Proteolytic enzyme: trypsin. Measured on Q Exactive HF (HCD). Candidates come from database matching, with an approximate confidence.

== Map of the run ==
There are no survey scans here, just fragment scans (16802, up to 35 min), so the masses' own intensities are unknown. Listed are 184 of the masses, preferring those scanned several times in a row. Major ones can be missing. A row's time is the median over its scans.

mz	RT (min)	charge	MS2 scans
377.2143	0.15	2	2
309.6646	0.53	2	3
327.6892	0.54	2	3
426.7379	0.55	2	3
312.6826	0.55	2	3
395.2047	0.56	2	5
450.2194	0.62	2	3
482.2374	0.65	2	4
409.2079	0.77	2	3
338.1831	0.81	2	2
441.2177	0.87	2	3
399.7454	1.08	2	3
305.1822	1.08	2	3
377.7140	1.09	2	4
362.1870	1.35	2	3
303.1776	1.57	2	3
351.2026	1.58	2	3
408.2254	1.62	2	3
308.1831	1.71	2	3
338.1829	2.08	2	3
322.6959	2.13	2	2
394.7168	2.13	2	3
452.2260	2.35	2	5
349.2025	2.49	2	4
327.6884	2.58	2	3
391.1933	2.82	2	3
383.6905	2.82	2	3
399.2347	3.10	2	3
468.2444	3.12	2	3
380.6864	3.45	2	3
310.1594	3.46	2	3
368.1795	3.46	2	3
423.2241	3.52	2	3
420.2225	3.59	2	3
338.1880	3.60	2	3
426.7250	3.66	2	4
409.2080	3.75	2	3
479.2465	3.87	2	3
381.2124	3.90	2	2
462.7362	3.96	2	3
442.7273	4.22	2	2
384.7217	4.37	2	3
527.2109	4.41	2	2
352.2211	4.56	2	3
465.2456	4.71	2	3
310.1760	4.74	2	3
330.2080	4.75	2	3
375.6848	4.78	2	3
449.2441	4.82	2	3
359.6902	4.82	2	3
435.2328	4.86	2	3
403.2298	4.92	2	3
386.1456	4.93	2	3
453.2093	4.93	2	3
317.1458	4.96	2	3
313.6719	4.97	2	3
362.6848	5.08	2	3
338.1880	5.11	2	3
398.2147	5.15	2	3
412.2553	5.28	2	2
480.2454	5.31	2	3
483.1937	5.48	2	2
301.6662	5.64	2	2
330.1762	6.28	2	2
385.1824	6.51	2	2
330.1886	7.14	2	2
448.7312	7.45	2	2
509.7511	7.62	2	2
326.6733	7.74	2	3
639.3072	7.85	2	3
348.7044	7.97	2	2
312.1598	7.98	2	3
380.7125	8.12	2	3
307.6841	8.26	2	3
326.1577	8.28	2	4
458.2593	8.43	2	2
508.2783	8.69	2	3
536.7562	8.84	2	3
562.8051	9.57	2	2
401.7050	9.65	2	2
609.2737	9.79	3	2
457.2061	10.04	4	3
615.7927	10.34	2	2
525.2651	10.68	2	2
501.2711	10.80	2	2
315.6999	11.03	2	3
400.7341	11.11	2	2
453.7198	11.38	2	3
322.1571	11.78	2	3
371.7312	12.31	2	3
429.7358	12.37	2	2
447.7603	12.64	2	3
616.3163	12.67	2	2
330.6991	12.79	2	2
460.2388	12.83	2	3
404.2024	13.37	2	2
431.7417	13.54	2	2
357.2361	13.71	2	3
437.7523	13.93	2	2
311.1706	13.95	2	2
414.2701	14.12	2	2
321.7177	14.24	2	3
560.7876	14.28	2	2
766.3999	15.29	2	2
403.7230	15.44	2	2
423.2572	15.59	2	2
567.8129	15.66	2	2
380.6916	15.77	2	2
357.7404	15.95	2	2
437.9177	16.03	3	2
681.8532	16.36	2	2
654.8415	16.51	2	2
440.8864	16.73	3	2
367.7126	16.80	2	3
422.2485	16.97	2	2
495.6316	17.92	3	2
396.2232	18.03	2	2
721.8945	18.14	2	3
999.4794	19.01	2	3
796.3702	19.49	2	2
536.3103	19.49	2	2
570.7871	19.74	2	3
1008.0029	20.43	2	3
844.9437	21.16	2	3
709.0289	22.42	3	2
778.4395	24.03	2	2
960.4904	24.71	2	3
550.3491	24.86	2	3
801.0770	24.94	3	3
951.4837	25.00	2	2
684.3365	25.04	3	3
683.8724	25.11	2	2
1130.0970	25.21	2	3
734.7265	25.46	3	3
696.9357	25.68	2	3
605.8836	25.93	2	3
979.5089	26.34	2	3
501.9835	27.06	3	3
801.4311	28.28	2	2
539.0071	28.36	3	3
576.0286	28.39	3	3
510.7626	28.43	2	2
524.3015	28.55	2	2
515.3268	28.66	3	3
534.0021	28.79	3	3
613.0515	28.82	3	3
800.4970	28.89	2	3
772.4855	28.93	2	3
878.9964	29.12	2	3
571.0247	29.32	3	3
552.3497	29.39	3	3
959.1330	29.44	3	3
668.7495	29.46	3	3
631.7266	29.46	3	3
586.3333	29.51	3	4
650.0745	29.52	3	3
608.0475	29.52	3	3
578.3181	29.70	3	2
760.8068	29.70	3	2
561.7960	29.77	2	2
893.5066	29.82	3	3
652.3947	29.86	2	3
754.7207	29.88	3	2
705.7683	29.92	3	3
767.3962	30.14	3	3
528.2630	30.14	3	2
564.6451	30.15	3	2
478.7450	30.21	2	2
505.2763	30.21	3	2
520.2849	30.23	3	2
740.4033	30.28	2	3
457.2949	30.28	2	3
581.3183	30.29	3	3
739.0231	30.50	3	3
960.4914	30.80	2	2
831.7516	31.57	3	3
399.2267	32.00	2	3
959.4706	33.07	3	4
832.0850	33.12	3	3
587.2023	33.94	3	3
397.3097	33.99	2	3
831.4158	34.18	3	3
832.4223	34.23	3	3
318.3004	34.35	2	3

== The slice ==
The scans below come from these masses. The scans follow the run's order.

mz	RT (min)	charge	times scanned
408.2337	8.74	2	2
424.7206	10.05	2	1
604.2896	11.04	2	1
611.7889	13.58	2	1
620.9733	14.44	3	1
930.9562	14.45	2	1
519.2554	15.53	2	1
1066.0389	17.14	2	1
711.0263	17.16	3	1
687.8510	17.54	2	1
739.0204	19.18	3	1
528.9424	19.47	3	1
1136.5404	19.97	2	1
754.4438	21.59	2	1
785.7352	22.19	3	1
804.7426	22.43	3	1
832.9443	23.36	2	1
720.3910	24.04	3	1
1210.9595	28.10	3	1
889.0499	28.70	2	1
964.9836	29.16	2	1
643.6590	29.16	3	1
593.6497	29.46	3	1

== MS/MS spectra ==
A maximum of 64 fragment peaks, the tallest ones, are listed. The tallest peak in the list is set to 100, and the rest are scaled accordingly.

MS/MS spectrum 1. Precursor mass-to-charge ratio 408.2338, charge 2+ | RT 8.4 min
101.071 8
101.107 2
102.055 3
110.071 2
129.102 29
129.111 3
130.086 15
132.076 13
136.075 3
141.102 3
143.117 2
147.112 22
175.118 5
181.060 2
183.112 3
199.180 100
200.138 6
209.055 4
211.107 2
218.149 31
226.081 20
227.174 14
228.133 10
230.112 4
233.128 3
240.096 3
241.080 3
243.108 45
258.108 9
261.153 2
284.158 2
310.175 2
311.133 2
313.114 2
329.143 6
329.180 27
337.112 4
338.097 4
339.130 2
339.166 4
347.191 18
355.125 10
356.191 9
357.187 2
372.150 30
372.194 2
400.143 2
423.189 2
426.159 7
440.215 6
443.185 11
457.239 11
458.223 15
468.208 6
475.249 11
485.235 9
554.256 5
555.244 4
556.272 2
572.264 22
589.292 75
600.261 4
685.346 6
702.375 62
First choice: ILNQEAK
Confidence in the match: high
Ion assignments:
147.112	y1
218.149	y2
347.191	y3
475.249	y4
589.292	y5
702.375	y6
227.174	b2
129.102	y1-H2O
130.086	y1-NH3
200.138	y2-H2O
329.180	y3-H2O
457.239	y4-H2O
458.223	y4-NH3
572.264	y5-NH3
685.346	y6-NH3
199.180	a2
228.133	int LN
230.112	int QE-CO
240.096	int QE-H2O
243.108	int NQ
258.108	int QE
311.133	int QEA-H2O
329.143	int QEA
356.191	int LNQ
372.150	int NQE
443.185	int NQEA
485.235	int LNQE
101.071	Q immonium
101.107	K immonium
102.055	E immonium

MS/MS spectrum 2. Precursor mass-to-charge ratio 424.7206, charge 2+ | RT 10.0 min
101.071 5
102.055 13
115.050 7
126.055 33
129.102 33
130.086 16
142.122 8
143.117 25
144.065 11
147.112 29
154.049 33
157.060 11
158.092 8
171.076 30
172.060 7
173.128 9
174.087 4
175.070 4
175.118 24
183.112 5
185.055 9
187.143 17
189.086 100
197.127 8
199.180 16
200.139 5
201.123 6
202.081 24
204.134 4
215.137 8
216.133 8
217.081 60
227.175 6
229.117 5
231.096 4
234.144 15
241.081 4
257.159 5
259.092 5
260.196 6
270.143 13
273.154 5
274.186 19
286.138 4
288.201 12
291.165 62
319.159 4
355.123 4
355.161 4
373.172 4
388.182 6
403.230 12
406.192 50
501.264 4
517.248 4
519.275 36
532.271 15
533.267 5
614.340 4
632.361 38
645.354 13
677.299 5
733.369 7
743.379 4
First choice: SEIIDGSK
Confidence in the match: very high
Ion assignments:
147.112	y1
234.144	y2
291.165	y3
406.192	y4
519.275	y5
632.361	y6
217.081	b2
129.102	y1-H2O
130.086	y1-NH3
216.133	y2-H2O
273.154	y3-H2O
388.182	y4-H2O
501.264	y5-H2O
189.086	a2
199.180	int II-CO
201.123	int ID-CO
227.175	int II
229.117	int ID
286.138	int IDG
373.172	int IDGS
102.055	E immonium

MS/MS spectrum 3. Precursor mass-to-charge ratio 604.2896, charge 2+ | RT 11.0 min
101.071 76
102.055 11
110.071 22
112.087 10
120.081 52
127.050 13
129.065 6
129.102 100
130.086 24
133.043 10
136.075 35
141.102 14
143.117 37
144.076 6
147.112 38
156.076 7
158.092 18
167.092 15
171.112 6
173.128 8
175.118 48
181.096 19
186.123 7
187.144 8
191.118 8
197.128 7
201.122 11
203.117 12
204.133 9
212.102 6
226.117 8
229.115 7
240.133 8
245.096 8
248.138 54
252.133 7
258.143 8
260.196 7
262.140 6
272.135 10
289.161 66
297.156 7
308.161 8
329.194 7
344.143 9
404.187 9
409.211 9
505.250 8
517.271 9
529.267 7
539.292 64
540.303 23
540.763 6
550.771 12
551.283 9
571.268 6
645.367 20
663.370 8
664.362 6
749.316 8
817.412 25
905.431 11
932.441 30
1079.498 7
First choice: (cam)-AFDGDKLDNR
Confidence in the match: high
Ion assignments:
175.118	y1
289.161	y2
404.187	y3
517.271	y4
645.367	y5
817.412	y7
409.211	y7(2+)
932.441	y8
1079.498	y9
129.065	b1
158.092	y1-NH3
272.135	y2-NH3
101.071	a1
248.138	a2
112.087	R-NH3 immonium
120.081	F immonium

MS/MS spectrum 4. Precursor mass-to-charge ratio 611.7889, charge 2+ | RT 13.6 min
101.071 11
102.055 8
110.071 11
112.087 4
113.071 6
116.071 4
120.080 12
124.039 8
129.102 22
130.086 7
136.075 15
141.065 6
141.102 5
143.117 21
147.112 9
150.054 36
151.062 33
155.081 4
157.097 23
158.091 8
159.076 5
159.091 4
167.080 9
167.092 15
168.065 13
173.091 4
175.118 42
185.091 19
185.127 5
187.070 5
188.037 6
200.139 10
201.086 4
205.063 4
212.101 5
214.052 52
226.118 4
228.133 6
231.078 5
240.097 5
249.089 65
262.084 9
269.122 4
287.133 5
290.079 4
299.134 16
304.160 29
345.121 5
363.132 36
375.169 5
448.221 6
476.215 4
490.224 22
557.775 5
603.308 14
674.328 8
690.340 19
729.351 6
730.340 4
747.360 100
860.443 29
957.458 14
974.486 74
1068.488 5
First choice: TM(ox)NLGSLGEER
Confidence in the match: very high
Ion assignments:
175.118	y1
304.160	y2
490.224	y4
603.308	y5
690.340	y6
747.360	y7
860.443	y8
974.486	y9
249.089	b2
363.132	b3
476.215	b4
158.091	y1-NH3
287.133	y2-NH3
729.351	y7-H2O
730.340	y7-NH3
957.458	y9-NH3
185.091	b2-CH4SO
231.078	b2-H2O
299.134	b3-CH4SO
345.121	b3-H2O
448.221	a4
159.076	int GE-CO
187.070	int GE
200.139	int NL-CO
228.133	int NL
262.084	int M(ox)N
375.169	int M(ox)NL
102.055	E immonium
112.087	R-NH3 immonium

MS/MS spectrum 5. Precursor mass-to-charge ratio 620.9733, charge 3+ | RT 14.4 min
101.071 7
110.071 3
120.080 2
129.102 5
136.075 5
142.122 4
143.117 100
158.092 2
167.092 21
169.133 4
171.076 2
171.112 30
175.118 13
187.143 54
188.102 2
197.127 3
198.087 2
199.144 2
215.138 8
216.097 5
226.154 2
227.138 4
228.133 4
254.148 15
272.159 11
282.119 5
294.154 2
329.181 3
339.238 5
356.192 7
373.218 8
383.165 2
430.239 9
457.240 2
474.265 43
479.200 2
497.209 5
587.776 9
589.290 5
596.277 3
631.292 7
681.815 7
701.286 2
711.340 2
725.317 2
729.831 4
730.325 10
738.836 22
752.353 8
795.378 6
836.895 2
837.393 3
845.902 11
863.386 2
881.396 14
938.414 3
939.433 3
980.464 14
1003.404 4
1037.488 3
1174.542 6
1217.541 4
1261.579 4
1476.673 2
First choice: GITINTSH(cam)VEYDTPTR
Confidence in the match: moderate
Ion assignments:
175.118	y1
373.218	y3
474.265	y4
589.290	y5
752.353	y6
881.396	y7
980.464	y8
1174.542	y9
587.776	y9(2+)
1261.579	y10
631.292	y10(2+)
681.815	y11(2+)
1476.673	y12
738.836	y12(2+)
795.378	y13(2+)
845.902	y14(2+)
171.112	b2
272.159	b3
158.092	y1-NH3
356.192	y3-NH3
457.240	y4-NH3
863.386	y7-H2O
729.831	y12-H2O(2+)
730.325	y12-NH3(2+)
836.895	y14-H2O(2+)
837.393	y14-NH3(2+)
254.148	b3-H2O
143.117	a2
187.143	int IT-CO
188.102	int NT-CO
197.127	int IT-H2O
198.087	int NT-H2O
215.138	int IT
216.097	int NT
228.133	int IN
282.119	int SH(cam)
294.154	int H(cam)V
329.181	int TIN
383.165	int TSH(cam)
497.209	int NTSH(cam)
110.071	H immonium
136.075	Y immonium

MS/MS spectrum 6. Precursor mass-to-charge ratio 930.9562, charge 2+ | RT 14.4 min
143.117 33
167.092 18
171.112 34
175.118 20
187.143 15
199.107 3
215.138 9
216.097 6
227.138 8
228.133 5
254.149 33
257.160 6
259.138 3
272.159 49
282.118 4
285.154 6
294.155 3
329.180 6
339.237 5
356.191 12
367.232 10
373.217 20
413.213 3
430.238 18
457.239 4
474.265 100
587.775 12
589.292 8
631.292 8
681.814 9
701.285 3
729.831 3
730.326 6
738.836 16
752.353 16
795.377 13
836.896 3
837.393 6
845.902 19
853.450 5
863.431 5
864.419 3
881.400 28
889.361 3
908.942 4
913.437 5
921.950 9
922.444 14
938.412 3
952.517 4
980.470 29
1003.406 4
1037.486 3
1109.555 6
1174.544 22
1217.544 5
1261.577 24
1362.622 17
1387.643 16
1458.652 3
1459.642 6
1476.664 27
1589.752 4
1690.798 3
First choice: GITINTSH(cam)VEYDTPTR
Confidence in the match: moderate
Ion assignments:
175.118	y1
373.217	y3
474.265	y4
589.292	y5
752.353	y6
881.400	y7
980.470	y8
1174.544	y9
587.775	y9(2+)
1261.577	y10
631.292	y10(2+)
1362.622	y11
681.814	y11(2+)
1476.664	y12
738.836	y12(2+)
1589.752	y13
795.377	y13(2+)
1690.798	y14
845.902	y14(2+)
171.112	b2
272.159	b3
1109.555	b10
1387.643	b12
259.138	y2-NH3
356.191	y3-NH3
457.239	y4-NH3
1458.652	y12-H2O
1459.642	y12-NH3
729.831	y12-H2O(2+)
730.326	y12-NH3(2+)
836.896	y14-H2O(2+)
837.393	y14-NH3(2+)
254.149	b3-H2O
367.232	b4-H2O
863.431	b8-H2O
864.419	b8-NH3
143.117	a2
921.950	p-H2O(2+)
922.444	p-NH3(2+)
187.143	int IT-CO
199.107	int TP
215.138	int IT
216.097	int NT
228.133	int IN
282.118	int SH(cam)
294.155	int H(cam)V
329.180	int TIN

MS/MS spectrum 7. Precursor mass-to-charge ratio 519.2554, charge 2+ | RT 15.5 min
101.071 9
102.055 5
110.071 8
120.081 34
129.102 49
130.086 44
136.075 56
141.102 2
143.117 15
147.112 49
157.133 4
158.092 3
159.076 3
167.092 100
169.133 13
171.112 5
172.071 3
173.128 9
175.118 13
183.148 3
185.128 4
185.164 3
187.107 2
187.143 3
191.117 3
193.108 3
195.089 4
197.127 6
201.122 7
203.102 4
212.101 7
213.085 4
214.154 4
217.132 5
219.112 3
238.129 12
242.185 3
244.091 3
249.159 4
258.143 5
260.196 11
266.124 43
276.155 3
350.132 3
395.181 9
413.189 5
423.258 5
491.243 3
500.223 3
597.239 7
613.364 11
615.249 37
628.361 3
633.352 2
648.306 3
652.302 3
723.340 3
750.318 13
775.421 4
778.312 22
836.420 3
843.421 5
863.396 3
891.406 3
First choice: H(cam)AFSDYLK
Confidence in the match: low
Other contenders: (cam)-HAFSDYLK [very low]
Too few site-determining ions to place the modification firmly.
Ion assignments, taking the likeliest candidate:
147.112	y1
260.196	y2
423.258	y3
843.421	y7
266.124	b2
413.189	b3
500.223	b4
615.249	b5
778.312	b6
129.102	y1-H2O
130.086	y1-NH3
242.185	y2-H2O
395.181	b3-H2O
597.239	b5-H2O
167.092	a1
238.129	a2
750.318	a6
191.117	int AF-CO
219.112	int AF
350.132	int FSD
110.071	H immonium
120.081	F immonium
136.075	Y immonium

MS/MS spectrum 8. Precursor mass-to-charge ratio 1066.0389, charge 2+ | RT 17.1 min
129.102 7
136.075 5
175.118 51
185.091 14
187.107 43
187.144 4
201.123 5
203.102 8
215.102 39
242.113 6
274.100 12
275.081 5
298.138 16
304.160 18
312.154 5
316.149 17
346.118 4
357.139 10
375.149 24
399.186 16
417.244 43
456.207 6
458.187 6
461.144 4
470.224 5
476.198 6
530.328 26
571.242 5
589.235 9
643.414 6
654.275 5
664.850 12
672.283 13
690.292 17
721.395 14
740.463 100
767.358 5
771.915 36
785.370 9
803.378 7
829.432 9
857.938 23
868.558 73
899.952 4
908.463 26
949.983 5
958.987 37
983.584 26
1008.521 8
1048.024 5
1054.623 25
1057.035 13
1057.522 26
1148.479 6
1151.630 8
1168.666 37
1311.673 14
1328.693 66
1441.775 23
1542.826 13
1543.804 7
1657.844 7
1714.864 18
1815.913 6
First choice: DVTTGDTLC(cam)NADKPIILER
Confidence in the match: very high
Ion assignments:
175.118	y1
304.160	y2
417.244	y3
530.328	y4
643.414	y5
740.463	y6
868.558	y7
983.584	y8
1054.623	y9
1168.666	y10
1328.693	y11
664.850	y11(2+)
1441.775	y12
721.395	y12(2+)
1542.826	y13
771.915	y13(2+)
1657.844	y14
829.432	y14(2+)
857.938	y15(2+)
1815.913	y16
908.463	y16(2+)
958.987	y17(2+)
1008.521	y18(2+)
215.102	b2
316.149	b3
690.292	b7
803.378	b8
1148.479	b11
1151.630	y10-NH3
1311.673	y11-NH3
899.952	y16-NH3(2+)
949.983	y17-H2O(2+)
298.138	b3-H2O
399.186	b4-H2O
456.207	b5-H2O
672.283	b7-H2O
785.370	b8-H2O
187.107	a2
1057.035	p-H2O(2+)
1057.522	p-NH3(2+)
185.091	int TT-H2O
201.123	int VT
203.102	int TT
274.100	int TGD
275.081	int C(cam)N
346.118	int C(cam)NA
375.149	int TTGD
461.144	int C(cam)NAD

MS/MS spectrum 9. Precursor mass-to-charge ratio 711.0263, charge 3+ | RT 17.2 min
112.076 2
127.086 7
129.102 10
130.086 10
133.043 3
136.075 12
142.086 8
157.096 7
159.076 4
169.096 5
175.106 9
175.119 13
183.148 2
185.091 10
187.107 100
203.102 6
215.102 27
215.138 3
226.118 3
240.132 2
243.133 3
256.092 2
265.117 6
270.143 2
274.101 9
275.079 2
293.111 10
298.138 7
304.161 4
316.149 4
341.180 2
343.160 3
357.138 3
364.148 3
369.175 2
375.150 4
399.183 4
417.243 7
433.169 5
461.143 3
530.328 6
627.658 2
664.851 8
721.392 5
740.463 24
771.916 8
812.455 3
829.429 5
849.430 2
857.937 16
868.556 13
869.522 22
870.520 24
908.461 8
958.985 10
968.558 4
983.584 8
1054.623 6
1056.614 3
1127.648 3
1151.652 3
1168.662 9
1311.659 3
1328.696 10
The same neutral mass as scan 8, at another charge and at about the same time. The peaks in common include that scan's y11, y11(2+), y12(2+), y13(2+), y14(2+), y15(2+), y16(2+) and y17(2+).
First choice: DVTTGDTLC(cam)NADKPIILER
Confidence in the match: very high
Ion assignments:
175.119	y1
304.161	y2
417.243	y3
530.328	y4
740.463	y6
868.556	y7
983.584	y8
1054.623	y9
1168.662	y10
1328.696	y11
664.851	y11(2+)
721.392	y12(2+)
771.916	y13(2+)
829.429	y14(2+)
857.937	y15(2+)
908.461	y16(2+)
958.985	y17(2+)
215.102	b2
316.149	b3
1311.659	y11-NH3
849.430	y15-NH3(2+)
298.138	b3-H2O
399.183	b4-H2O
187.107	a2
159.076	int TG
175.106	int TT-CO
185.091	int TT-H2O
203.102	int TT
215.138	int TL
243.133	int LE
256.092	int TGD-H2O
274.101	int TGD
275.079	int C(cam)N
341.180	int DKP
375.150	int TTGD
461.143	int C(cam)NAD
133.043	C(cam) immonium

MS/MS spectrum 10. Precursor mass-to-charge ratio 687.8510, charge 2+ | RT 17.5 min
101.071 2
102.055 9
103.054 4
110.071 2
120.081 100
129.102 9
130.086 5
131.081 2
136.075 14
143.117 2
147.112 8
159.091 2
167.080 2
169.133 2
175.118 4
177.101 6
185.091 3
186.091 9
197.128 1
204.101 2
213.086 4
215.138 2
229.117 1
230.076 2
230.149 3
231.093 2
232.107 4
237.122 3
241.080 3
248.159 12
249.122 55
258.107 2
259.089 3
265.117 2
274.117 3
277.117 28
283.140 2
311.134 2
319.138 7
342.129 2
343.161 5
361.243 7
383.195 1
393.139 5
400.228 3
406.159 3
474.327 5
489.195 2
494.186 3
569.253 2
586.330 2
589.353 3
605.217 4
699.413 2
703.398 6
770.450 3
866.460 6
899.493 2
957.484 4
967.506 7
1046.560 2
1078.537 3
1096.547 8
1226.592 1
First choice: EGAAFEALSVPQR
Confidence in the match: very high
Ion assignments:
175.118	y1
400.228	y3
586.330	y5
699.413	y6
770.450	y7
899.493	y8
1046.560	y9
258.107	b3
311.134	b4-H2O
102.055	a1
101.071	Q immonium
120.081	F immonium
Likely co-fragmented peptide: FEETYNDLLTK/2 at m/z 686.83, with y1 147.112, y2 248.159, b2 277.117, y3 361.243, b3 406.159, y4 474.327, y5 589.353, y6 703.398, y7 866.460, y8 967.506, y9 1096.547

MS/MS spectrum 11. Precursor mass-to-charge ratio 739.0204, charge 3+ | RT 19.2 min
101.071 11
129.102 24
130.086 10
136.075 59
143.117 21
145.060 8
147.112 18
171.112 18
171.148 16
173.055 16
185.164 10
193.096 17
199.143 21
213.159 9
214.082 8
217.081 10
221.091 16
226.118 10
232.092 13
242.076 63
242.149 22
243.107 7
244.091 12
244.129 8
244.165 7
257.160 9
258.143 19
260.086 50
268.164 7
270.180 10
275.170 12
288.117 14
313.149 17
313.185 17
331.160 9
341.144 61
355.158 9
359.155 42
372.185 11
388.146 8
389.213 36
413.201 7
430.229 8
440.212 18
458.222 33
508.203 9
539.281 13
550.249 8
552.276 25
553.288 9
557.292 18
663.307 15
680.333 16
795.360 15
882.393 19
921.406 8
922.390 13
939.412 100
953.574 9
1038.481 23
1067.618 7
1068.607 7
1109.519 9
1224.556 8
First choice: DGSVVVLGYTDAVGSDQYNQK
Confidence in the match: very high
Ion assignments:
147.112	y1
275.170	y2
389.213	y3
552.276	y4
680.333	y5
795.360	y6
882.393	y7
939.412	y8
1038.481	y9
1109.519	y10
173.055	b2
260.086	b3
359.155	b4
458.222	b5
557.292	b6
129.102	y1-H2O
130.086	y1-NH3
257.160	y2-H2O
258.143	y2-NH3
372.185	y3-NH3
921.406	y8-H2O
922.390	y8-NH3
242.076	b3-H2O
341.144	b4-H2O
440.212	b5-H2O
539.281	b6-H2O
145.060	a2
232.092	a3
331.160	a4
430.229	a5
143.117	int LG-CO
171.112	int LG
171.148	int VV-CO
185.164	int VL-CO
193.096	int GY-CO
199.143	int VV
213.159	int VL
217.081	int TD
221.091	int GY
226.118	int GSV-H2O
243.107	int NQ
244.091	int DQ
244.129	int GSV
270.180	int VLG
288.117	int TDA
388.146	int GSDQ
101.071	Q immonium
136.075	Y immonium

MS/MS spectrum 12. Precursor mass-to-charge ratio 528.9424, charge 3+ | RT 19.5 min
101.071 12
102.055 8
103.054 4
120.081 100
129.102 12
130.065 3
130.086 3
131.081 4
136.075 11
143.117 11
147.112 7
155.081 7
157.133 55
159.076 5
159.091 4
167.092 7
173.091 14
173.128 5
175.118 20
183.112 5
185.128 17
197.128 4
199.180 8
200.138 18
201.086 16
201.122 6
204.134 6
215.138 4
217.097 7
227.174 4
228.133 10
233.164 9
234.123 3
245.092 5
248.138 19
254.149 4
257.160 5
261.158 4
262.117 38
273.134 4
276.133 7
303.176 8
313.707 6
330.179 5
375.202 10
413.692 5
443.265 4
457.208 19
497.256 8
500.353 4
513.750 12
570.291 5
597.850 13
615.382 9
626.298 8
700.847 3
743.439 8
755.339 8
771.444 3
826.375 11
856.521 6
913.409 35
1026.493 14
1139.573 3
First choice: ALFNLLSAEEH(cam)QR
Confidence in the match: high
Ion assignments:
175.118	y1
303.176	y2
497.256	y3
626.298	y4
755.339	y5
826.375	y6
413.692	y6(2+)
913.409	y7
457.208	y7(2+)
1026.493	y8
513.750	y8(2+)
1139.573	y9
570.291	y9(2+)
700.847	y11(2+)
185.128	b2
157.133	a2
131.081	int SA-CO
159.076	int SA
173.091	int AE-CO
173.128	int LS-CO
183.112	int LS-H2O
199.180	int LL-CO
200.138	int NL-CO
201.086	int AE
201.122	int LS
227.174	int LL
228.133	int NL
233.164	int LF-CO
234.123	int FN-CO
261.158	int LF
262.117	int FN
375.202	int LFN
101.071	Q immonium
102.055	E immonium
120.081	F immonium

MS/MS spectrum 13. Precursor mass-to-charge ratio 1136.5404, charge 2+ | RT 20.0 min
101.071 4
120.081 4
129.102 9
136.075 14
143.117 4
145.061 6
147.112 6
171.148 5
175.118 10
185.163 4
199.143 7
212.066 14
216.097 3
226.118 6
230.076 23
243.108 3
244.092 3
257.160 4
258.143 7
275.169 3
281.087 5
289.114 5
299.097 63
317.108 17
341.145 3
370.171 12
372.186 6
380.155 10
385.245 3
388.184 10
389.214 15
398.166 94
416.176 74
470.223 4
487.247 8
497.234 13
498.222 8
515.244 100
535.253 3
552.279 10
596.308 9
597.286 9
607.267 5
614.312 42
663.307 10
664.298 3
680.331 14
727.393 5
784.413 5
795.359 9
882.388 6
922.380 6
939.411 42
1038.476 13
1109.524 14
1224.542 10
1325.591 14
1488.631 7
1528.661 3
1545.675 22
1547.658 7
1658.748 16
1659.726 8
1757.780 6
Against scan 11, this peptide measures about 57.03 Da heavier. Shared peaks include scan 11's y3, y4, y5, y6, y7, y8, y9 and y10. Moved by the same mass: that scan's b2 to 230.076, b3 to 317.108, b4 to 416.176, b5 to 515.244, b6 to 614.312.
First choice: (cam)-DGSVVVLGYTDAVGSDQYNQK
Confidence in the match: low
Other contenders: D(cam)GSVVVLGYTDAVGSDQYNQK [very low]
Too few site-determining ions to place the modification firmly.
Ion assignments, taking the likeliest candidate:
147.112	y1
275.169	y2
389.214	y3
552.279	y4
680.331	y5
795.359	y6
882.388	y7
939.411	y8
1038.476	y9
1109.524	y10
1224.542	y11
1325.591	y12
663.307	y12(2+)
1488.631	y13
1545.675	y14
1658.748	y15
230.076	b2
317.108	b3
416.176	b4
515.244	b5
614.312	b6
727.393	b7
784.413	b8
129.102	y1-H2O
257.160	y2-H2O
258.143	y2-NH3
372.186	y3-NH3
535.253	y4-NH3
922.380	y8-NH3
1528.661	y14-NH3
212.066	b2-H2O
299.097	b3-H2O
398.166	b4-H2O
497.234	b5-H2O
596.308	b6-H2O
145.061	a1
289.114	a3
487.247	a5
171.148	int VV-CO
199.143	int VV
216.097	int DQ-CO
243.108	int NQ
244.092	int DQ
385.245	int SVVV
101.071	Q immonium
136.075	Y immonium

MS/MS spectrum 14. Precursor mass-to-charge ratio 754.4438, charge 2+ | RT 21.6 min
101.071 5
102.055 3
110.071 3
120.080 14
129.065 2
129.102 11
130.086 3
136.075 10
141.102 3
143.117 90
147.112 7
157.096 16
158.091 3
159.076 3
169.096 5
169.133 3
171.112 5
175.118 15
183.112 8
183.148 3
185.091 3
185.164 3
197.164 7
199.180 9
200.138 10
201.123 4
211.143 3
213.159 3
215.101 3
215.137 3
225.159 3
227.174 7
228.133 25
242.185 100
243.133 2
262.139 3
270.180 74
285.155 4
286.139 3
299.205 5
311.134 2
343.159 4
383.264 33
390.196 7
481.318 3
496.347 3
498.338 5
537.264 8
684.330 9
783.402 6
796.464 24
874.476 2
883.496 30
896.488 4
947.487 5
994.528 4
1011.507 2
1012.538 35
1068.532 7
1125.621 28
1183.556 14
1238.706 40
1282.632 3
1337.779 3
First choice: (cam)-LVLIESPSNPLLR
Confidence in the match: high
Ion assignments:
175.118	y1
498.338	y4
796.464	y7
883.496	y8
1012.538	y9
1125.621	y10
1238.706	y11
1337.779	y12
171.112	b1
270.180	b2
383.264	b3
496.347	b4
158.091	y1-NH3
994.528	y9-H2O
143.117	a1
242.185	a2
157.096	int SP-CO
183.148	int PL-CO
185.091	int SP
185.164	int VL-CO
199.180	int LI-CO
211.143	int PL
213.159	int VL
215.137	int IE-CO
227.174	int LI
243.133	int IE
102.055	E immonium

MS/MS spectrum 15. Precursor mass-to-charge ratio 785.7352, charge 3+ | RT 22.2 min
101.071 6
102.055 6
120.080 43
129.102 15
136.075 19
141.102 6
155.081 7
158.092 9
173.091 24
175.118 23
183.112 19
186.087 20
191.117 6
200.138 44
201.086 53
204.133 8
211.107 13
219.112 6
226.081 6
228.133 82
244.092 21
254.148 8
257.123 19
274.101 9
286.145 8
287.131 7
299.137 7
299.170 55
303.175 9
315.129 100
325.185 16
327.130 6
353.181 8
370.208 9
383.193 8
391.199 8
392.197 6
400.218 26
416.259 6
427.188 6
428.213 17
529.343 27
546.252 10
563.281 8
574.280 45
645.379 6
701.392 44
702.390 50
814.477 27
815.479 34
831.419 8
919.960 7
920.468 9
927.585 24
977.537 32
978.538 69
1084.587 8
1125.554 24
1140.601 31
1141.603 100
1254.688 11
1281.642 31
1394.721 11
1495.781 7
First choice: INAAFGSGAATIGVFFEKPGSEGK
Confidence in the match: very high
Ion assignments:
204.133	y2
574.280	y6
831.419	y8
1125.554	y10
563.281	y10(2+)
1281.642	y12
1394.721	y13
1495.781	y14
919.960	y19(2+)
228.133	b2
299.170	b3
370.208	b4
129.102	y1-H2O
211.107	b2-NH3
353.181	b4-NH3
200.138	a2
257.123	int NAA
274.101	int GSE
287.131	int SGAA
102.055	E immonium
120.080	F immonium
920.468	y19(2+) 13C
Likely co-fragmented peptide: AENIYYIGDLIQR/2 at m/z 784.41, with y1 175.118, b2 201.086, y2 303.175, b3 315.129, y3 416.259, b4 428.213, y4 529.343, y6 701.392, y7 814.477, y8 977.537, y9 1140.601

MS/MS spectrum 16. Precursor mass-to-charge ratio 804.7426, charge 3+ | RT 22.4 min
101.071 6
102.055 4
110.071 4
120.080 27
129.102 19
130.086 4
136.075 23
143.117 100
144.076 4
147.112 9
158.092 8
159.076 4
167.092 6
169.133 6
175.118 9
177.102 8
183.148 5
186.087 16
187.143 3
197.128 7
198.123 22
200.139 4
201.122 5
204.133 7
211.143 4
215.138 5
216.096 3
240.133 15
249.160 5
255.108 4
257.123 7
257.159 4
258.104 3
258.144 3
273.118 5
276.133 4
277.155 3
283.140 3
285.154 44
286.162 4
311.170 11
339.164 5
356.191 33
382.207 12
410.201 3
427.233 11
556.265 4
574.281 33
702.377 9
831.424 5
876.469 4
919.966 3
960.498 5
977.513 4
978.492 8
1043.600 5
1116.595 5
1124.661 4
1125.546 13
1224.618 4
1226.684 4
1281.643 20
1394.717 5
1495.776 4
Against scan 15, this peptide measures about 57.02 Da heavier. Recurring here: that scan's y2, y6, y8, y10, y12, y13 and y14. Moved by the same mass: scan 15's b2 to 285.154, b3 to 356.191, b4 to 427.233.
First choice: (cam)-INAAFGSGAATIGVFFEKPGSEGK
Confidence in the match: moderate
Ion assignments:
147.112	y1
204.133	y2
167.092	y3(2+)
574.281	y6
702.377	y7
831.424	y8
978.492	y9
1125.546	y10
1224.618	y11
1281.643	y12
1394.717	y13
1495.776	y14
285.154	b2
356.191	b3
427.233	b4
919.966	b18(2+)
129.102	y1-H2O
130.086	y1-NH3
556.265	y6-H2O
339.164	b3-NH3
410.201	b4-NH3
143.117	a1
257.159	a2
158.092	int NA-CO
186.087	int NA
187.143	int TI-CO
197.128	int TI-H2O
215.138	int TI
216.096	int SGA
240.133	int EK-H2O
257.123	int NAA
258.144	int EK
273.118	int GSGA
276.133	int AFG
102.055	E immonium
120.080	F immonium

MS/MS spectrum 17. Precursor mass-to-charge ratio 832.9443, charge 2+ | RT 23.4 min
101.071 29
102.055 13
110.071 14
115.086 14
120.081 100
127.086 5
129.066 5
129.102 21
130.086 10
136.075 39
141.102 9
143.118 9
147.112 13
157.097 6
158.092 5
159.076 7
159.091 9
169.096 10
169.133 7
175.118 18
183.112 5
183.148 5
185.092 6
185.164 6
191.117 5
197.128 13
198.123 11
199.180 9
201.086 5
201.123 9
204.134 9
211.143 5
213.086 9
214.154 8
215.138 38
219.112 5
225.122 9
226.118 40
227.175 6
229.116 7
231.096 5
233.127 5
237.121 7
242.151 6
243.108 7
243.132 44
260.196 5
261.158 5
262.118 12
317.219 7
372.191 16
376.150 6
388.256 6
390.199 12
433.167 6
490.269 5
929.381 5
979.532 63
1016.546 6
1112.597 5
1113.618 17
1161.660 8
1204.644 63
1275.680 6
First choice: ELFAPQPYLQFGVR
Confidence in the match: high
Ion assignments:
175.118	y1
979.532	y8
490.269	y8(2+)
1204.644	y10
1275.680	y11
243.132	b2
390.199	b3
158.092	y1-NH3
225.122	b2-H2O
372.191	b3-H2O
102.055	a1
215.138	a2
129.102	int GV-CO
141.102	int AP-CO
157.097	int GV
169.096	int AP
191.117	int FA-CO
198.123	int PQ-CO
214.154	int LQ-CO
219.112	int FA
226.118	int PQ
242.151	int LQ
261.158	int LF
101.071	Q immonium
120.081	F immonium
136.075	Y immonium

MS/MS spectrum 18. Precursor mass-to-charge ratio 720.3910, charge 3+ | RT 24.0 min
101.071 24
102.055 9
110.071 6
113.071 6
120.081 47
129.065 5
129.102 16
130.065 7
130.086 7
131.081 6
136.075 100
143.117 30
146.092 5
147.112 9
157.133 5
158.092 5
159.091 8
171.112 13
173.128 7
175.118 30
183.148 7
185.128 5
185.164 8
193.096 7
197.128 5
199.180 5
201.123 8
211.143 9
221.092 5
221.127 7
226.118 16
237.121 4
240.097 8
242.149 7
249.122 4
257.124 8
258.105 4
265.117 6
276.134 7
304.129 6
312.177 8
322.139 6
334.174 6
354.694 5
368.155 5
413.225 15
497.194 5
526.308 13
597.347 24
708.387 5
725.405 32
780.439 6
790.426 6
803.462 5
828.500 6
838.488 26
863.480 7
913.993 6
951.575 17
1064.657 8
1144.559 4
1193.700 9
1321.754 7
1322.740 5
First choice: LGYTFQQQELLLQALTHR
Confidence in the match: very high
Ion assignments:
175.118	y1
312.177	y2
413.225	y3
526.308	y4
597.347	y5
725.405	y6
838.488	y7
951.575	y8
1064.657	y9
1193.700	y10
1321.754	y11
171.112	b2
334.174	b3
158.092	y1-NH3
354.694	y6-NH3(2+)
780.439	y13-H2O(2+)
143.117	a2
157.133	int AL-CO
185.128	int AL
193.096	int GY-CO
221.092	int GY
221.127	int TF-CO
237.121	int YT-CO
242.149	int LQ
249.122	int TF
257.124	int QQ
265.117	int YT
276.134	int FQ
304.129	int GYT-H2O
322.139	int GYT
101.071	Q immonium
102.055	E immonium
110.071	H immonium
120.081	F immonium
136.075	Y immonium

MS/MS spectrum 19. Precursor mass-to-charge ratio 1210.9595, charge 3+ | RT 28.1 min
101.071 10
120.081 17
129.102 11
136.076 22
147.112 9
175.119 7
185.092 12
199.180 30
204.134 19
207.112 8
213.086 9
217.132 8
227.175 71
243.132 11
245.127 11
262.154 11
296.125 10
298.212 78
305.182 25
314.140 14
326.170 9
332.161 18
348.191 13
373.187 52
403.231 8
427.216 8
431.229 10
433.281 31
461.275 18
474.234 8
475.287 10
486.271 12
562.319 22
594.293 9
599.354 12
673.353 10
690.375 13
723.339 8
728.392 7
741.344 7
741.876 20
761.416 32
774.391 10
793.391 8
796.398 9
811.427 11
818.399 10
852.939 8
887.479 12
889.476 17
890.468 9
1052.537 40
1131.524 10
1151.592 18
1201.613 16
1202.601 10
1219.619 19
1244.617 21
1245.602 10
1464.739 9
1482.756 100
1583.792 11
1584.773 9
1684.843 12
First choice: LLAYPDTLGSSTPFQLLETTPSFVYQAQSGLTGK
Confidence in the match: very high
Ion assignments:
147.112	y1
204.134	y2
305.182	y3
475.287	y5
562.319	y6
690.375	y7
761.416	y8
889.476	y9
1052.537	y10
1151.592	y11
1482.756	y14
741.876	y14(2+)
1583.792	y15
1684.843	y16
227.175	b2
298.212	b3
461.275	b4
673.353	b6
774.391	b7
887.479	b8
1219.619	b12
129.102	y1-H2O
1464.739	y14-H2O
1201.613	b12-H2O
199.180	a2
433.281	a4
185.092	int PS
213.086	int PD
217.132	int PF-CO
243.132	int LE
245.127	int PF
332.161	int AYP
348.191	int LAY
373.187	int PFQ
427.216	int PDTL
431.229	int PSFV
474.234	int TPFQ
486.271	int PFQL
594.293	int PSFVY
599.354	int PFQLL
728.392	int PFQLLE
101.071	Q immonium
120.081	F immonium
136.076	Y immonium

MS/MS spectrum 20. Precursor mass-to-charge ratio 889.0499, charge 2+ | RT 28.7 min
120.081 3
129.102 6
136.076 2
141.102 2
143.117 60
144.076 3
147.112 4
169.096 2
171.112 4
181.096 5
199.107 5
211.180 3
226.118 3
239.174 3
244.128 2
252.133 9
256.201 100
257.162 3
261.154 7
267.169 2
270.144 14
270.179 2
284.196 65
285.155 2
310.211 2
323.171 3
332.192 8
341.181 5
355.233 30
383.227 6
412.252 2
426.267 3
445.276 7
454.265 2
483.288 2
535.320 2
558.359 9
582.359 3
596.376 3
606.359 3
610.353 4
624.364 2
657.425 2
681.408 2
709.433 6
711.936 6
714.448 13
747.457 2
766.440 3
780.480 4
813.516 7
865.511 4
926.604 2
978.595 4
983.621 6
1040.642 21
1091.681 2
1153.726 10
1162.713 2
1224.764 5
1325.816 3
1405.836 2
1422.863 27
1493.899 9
First choice: (cam)-LLAPTALGGLVGVLLANK
Confidence in the match: high
Ion assignments:
147.112	y1
261.154	y2
332.192	y3
445.276	y4
558.359	y5
657.425	y6
714.448	y7
813.516	y8
926.604	y9
983.621	y10
1040.642	y11
1153.726	y12
1224.764	y13
1325.816	y14
1422.863	y15
711.936	y15(2+)
1493.899	y16
747.457	y16(2+)
171.112	b1
284.196	b2
355.233	b3
624.364	b6
129.102	y1-H2O
244.128	y2-NH3
1405.836	y15-NH3
535.320	b5-H2O
606.359	b6-H2O
143.117	a1
256.201	a2
596.376	a6
141.102	int AP-CO
169.096	int AP
181.096	int PT-H2O
199.107	int PT
252.133	int APT-H2O
270.144	int APT
270.179	int GLV
341.181	int APTA
383.227	int LAPT
412.252	int LLAN

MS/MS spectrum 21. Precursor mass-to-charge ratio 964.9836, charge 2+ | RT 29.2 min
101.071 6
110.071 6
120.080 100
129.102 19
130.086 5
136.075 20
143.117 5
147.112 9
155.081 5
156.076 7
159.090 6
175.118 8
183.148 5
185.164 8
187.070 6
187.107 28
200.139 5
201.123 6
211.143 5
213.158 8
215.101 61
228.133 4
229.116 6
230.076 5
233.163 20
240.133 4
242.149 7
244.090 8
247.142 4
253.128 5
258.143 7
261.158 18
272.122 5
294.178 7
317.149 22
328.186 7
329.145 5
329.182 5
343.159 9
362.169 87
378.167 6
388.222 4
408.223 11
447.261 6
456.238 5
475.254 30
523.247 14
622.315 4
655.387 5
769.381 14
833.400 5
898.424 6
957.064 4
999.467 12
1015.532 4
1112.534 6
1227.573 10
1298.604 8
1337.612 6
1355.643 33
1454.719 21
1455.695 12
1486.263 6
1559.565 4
First choice: DVFIVGADITEFVDNFK
Confidence in the match: very high
Ion assignments:
147.112	y1
294.178	y2
408.223	y3
523.247	y4
622.315	y5
769.381	y6
898.424	y7
999.467	y8
1112.534	y9
1227.573	y10
1298.604	y11
1355.643	y12
1454.719	y13
215.101	b2
362.169	b3
475.254	b4
129.102	y1-H2O
130.086	y1-NH3
1337.612	y12-H2O
187.107	a2
185.164	int IV-CO
187.070	int AD
201.123	int DI-CO
213.158	int IV
228.133	int VGA
229.116	int DI
230.076	int DN
233.163	int FI-CO
244.090	int GAD
247.142	int VF
261.158	int FI
329.145	int VDN
343.159	int VGAD
120.080	F immonium

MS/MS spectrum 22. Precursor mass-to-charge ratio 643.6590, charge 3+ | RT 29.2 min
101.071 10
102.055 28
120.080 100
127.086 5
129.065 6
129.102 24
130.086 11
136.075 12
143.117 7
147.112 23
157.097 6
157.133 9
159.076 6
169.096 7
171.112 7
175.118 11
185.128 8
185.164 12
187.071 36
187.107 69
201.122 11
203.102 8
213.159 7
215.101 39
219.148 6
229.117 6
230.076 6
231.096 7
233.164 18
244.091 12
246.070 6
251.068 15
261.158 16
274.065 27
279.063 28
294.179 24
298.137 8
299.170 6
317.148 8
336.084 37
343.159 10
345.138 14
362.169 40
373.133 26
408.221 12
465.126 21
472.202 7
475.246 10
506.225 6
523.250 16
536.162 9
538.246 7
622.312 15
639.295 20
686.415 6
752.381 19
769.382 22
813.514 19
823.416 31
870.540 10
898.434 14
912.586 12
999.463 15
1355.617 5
Same neutral mass as scan 21, in a different charge state and at about the same time. The peaks in common include that scan's b3, y1, y2, y3, y4, y5, y6 and y8.
First choice: DVFIVGADITEFVDNFK
Confidence in the match: very high
Ion assignments:
147.112	y1
294.179	y2
408.221	y3
523.250	y4
622.312	y5
769.382	y6
999.463	y8
215.101	b2
362.169	b3
129.102	y1-H2O
130.086	y1-NH3
506.225	y4-NH3
187.107	a2
244.091	int GAD
343.159	int VGAD
102.055	E immonium
120.080	F immonium

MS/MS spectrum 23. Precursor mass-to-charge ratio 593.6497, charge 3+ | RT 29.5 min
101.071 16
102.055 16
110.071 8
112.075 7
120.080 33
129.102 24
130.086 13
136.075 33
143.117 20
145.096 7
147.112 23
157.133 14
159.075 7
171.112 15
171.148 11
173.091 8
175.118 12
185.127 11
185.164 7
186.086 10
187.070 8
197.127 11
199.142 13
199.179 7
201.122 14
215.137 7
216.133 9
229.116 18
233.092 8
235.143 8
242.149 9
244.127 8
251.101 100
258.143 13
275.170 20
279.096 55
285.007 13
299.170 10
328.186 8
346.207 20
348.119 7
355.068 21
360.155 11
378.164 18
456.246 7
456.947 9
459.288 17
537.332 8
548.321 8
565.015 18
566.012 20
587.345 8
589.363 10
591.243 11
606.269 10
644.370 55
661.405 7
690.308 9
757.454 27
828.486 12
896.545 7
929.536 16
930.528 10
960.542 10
First choice: DYVVEMLTALGQLAGAK
Confidence in the match: very high
Ion assignments:
147.112	y1
275.170	y3
346.207	y4
459.288	y5
587.345	y6
644.370	y7
757.454	y8
828.486	y9
929.536	y10
279.096	b2
378.164	b3
606.269	b5
129.102	y1-H2O
130.086	y1-NH3
201.122	y2-NH3
258.143	y3-NH3
360.155	b3-H2O
251.101	a2
143.117	int LG-CO
145.096	int TA-CO
157.133	int AL-CO
171.112	int LG
171.148	int VV-CO
173.091	int TA
185.127	int AL
186.086	int GQ
197.127	int LT-H2O
199.142	int VV
215.137	int LT
229.116	int VE
242.149	int QL
299.170	int LGQ
328.186	int VVE
101.071	Q immonium
102.055	E immonium
136.075	Y immonium

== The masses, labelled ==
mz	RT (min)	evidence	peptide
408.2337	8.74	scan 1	ILNQEAK
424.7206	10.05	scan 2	SEIIDGSK
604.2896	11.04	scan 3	(cam)-AFDGDKLDNR
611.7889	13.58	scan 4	TM(ox)NLGSLGEER
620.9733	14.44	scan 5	GITINTSH(cam)VEYDTPTR (uncertain)
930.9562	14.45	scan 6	GITINTSH(cam)VEYDTPTR (uncertain)
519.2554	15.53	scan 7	H(cam)AFSDYLK (site uncertain)
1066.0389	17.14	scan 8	DVTTGDTLC(cam)NADKPIILER
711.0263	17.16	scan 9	DVTTGDTLC(cam)NADKPIILER
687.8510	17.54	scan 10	EGAAFEALSVPQR
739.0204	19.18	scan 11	DGSVVVLGYTDAVGSDQYNQK
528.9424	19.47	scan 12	ALFNLLSAEEH(cam)QR
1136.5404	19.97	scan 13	(cam)-DGSVVVLGYTDAVGSDQYNQK (uncertain)
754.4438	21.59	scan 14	(cam)-LVLIESPSNPLLR
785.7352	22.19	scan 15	INAAFGSGAATIGVFFEKPGSEGK
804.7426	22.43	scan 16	(cam)-INAAFGSGAATIGVFFEKPGSEGK (uncertain)
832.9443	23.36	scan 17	ELFAPQPYLQFGVR
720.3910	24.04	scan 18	LGYTFQQQELLLQALTHR
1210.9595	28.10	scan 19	LLAYPDTLGSSTPFQLLETTPSFVYQAQSGLTGK
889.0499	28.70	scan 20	(cam)-LLAPTALGGLVGVLLANK
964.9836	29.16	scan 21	DVFIVGADITEFVDNFK
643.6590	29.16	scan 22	DVFIVGADITEFVDNFK
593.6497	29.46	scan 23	DYVVEMLTALGQLAGAK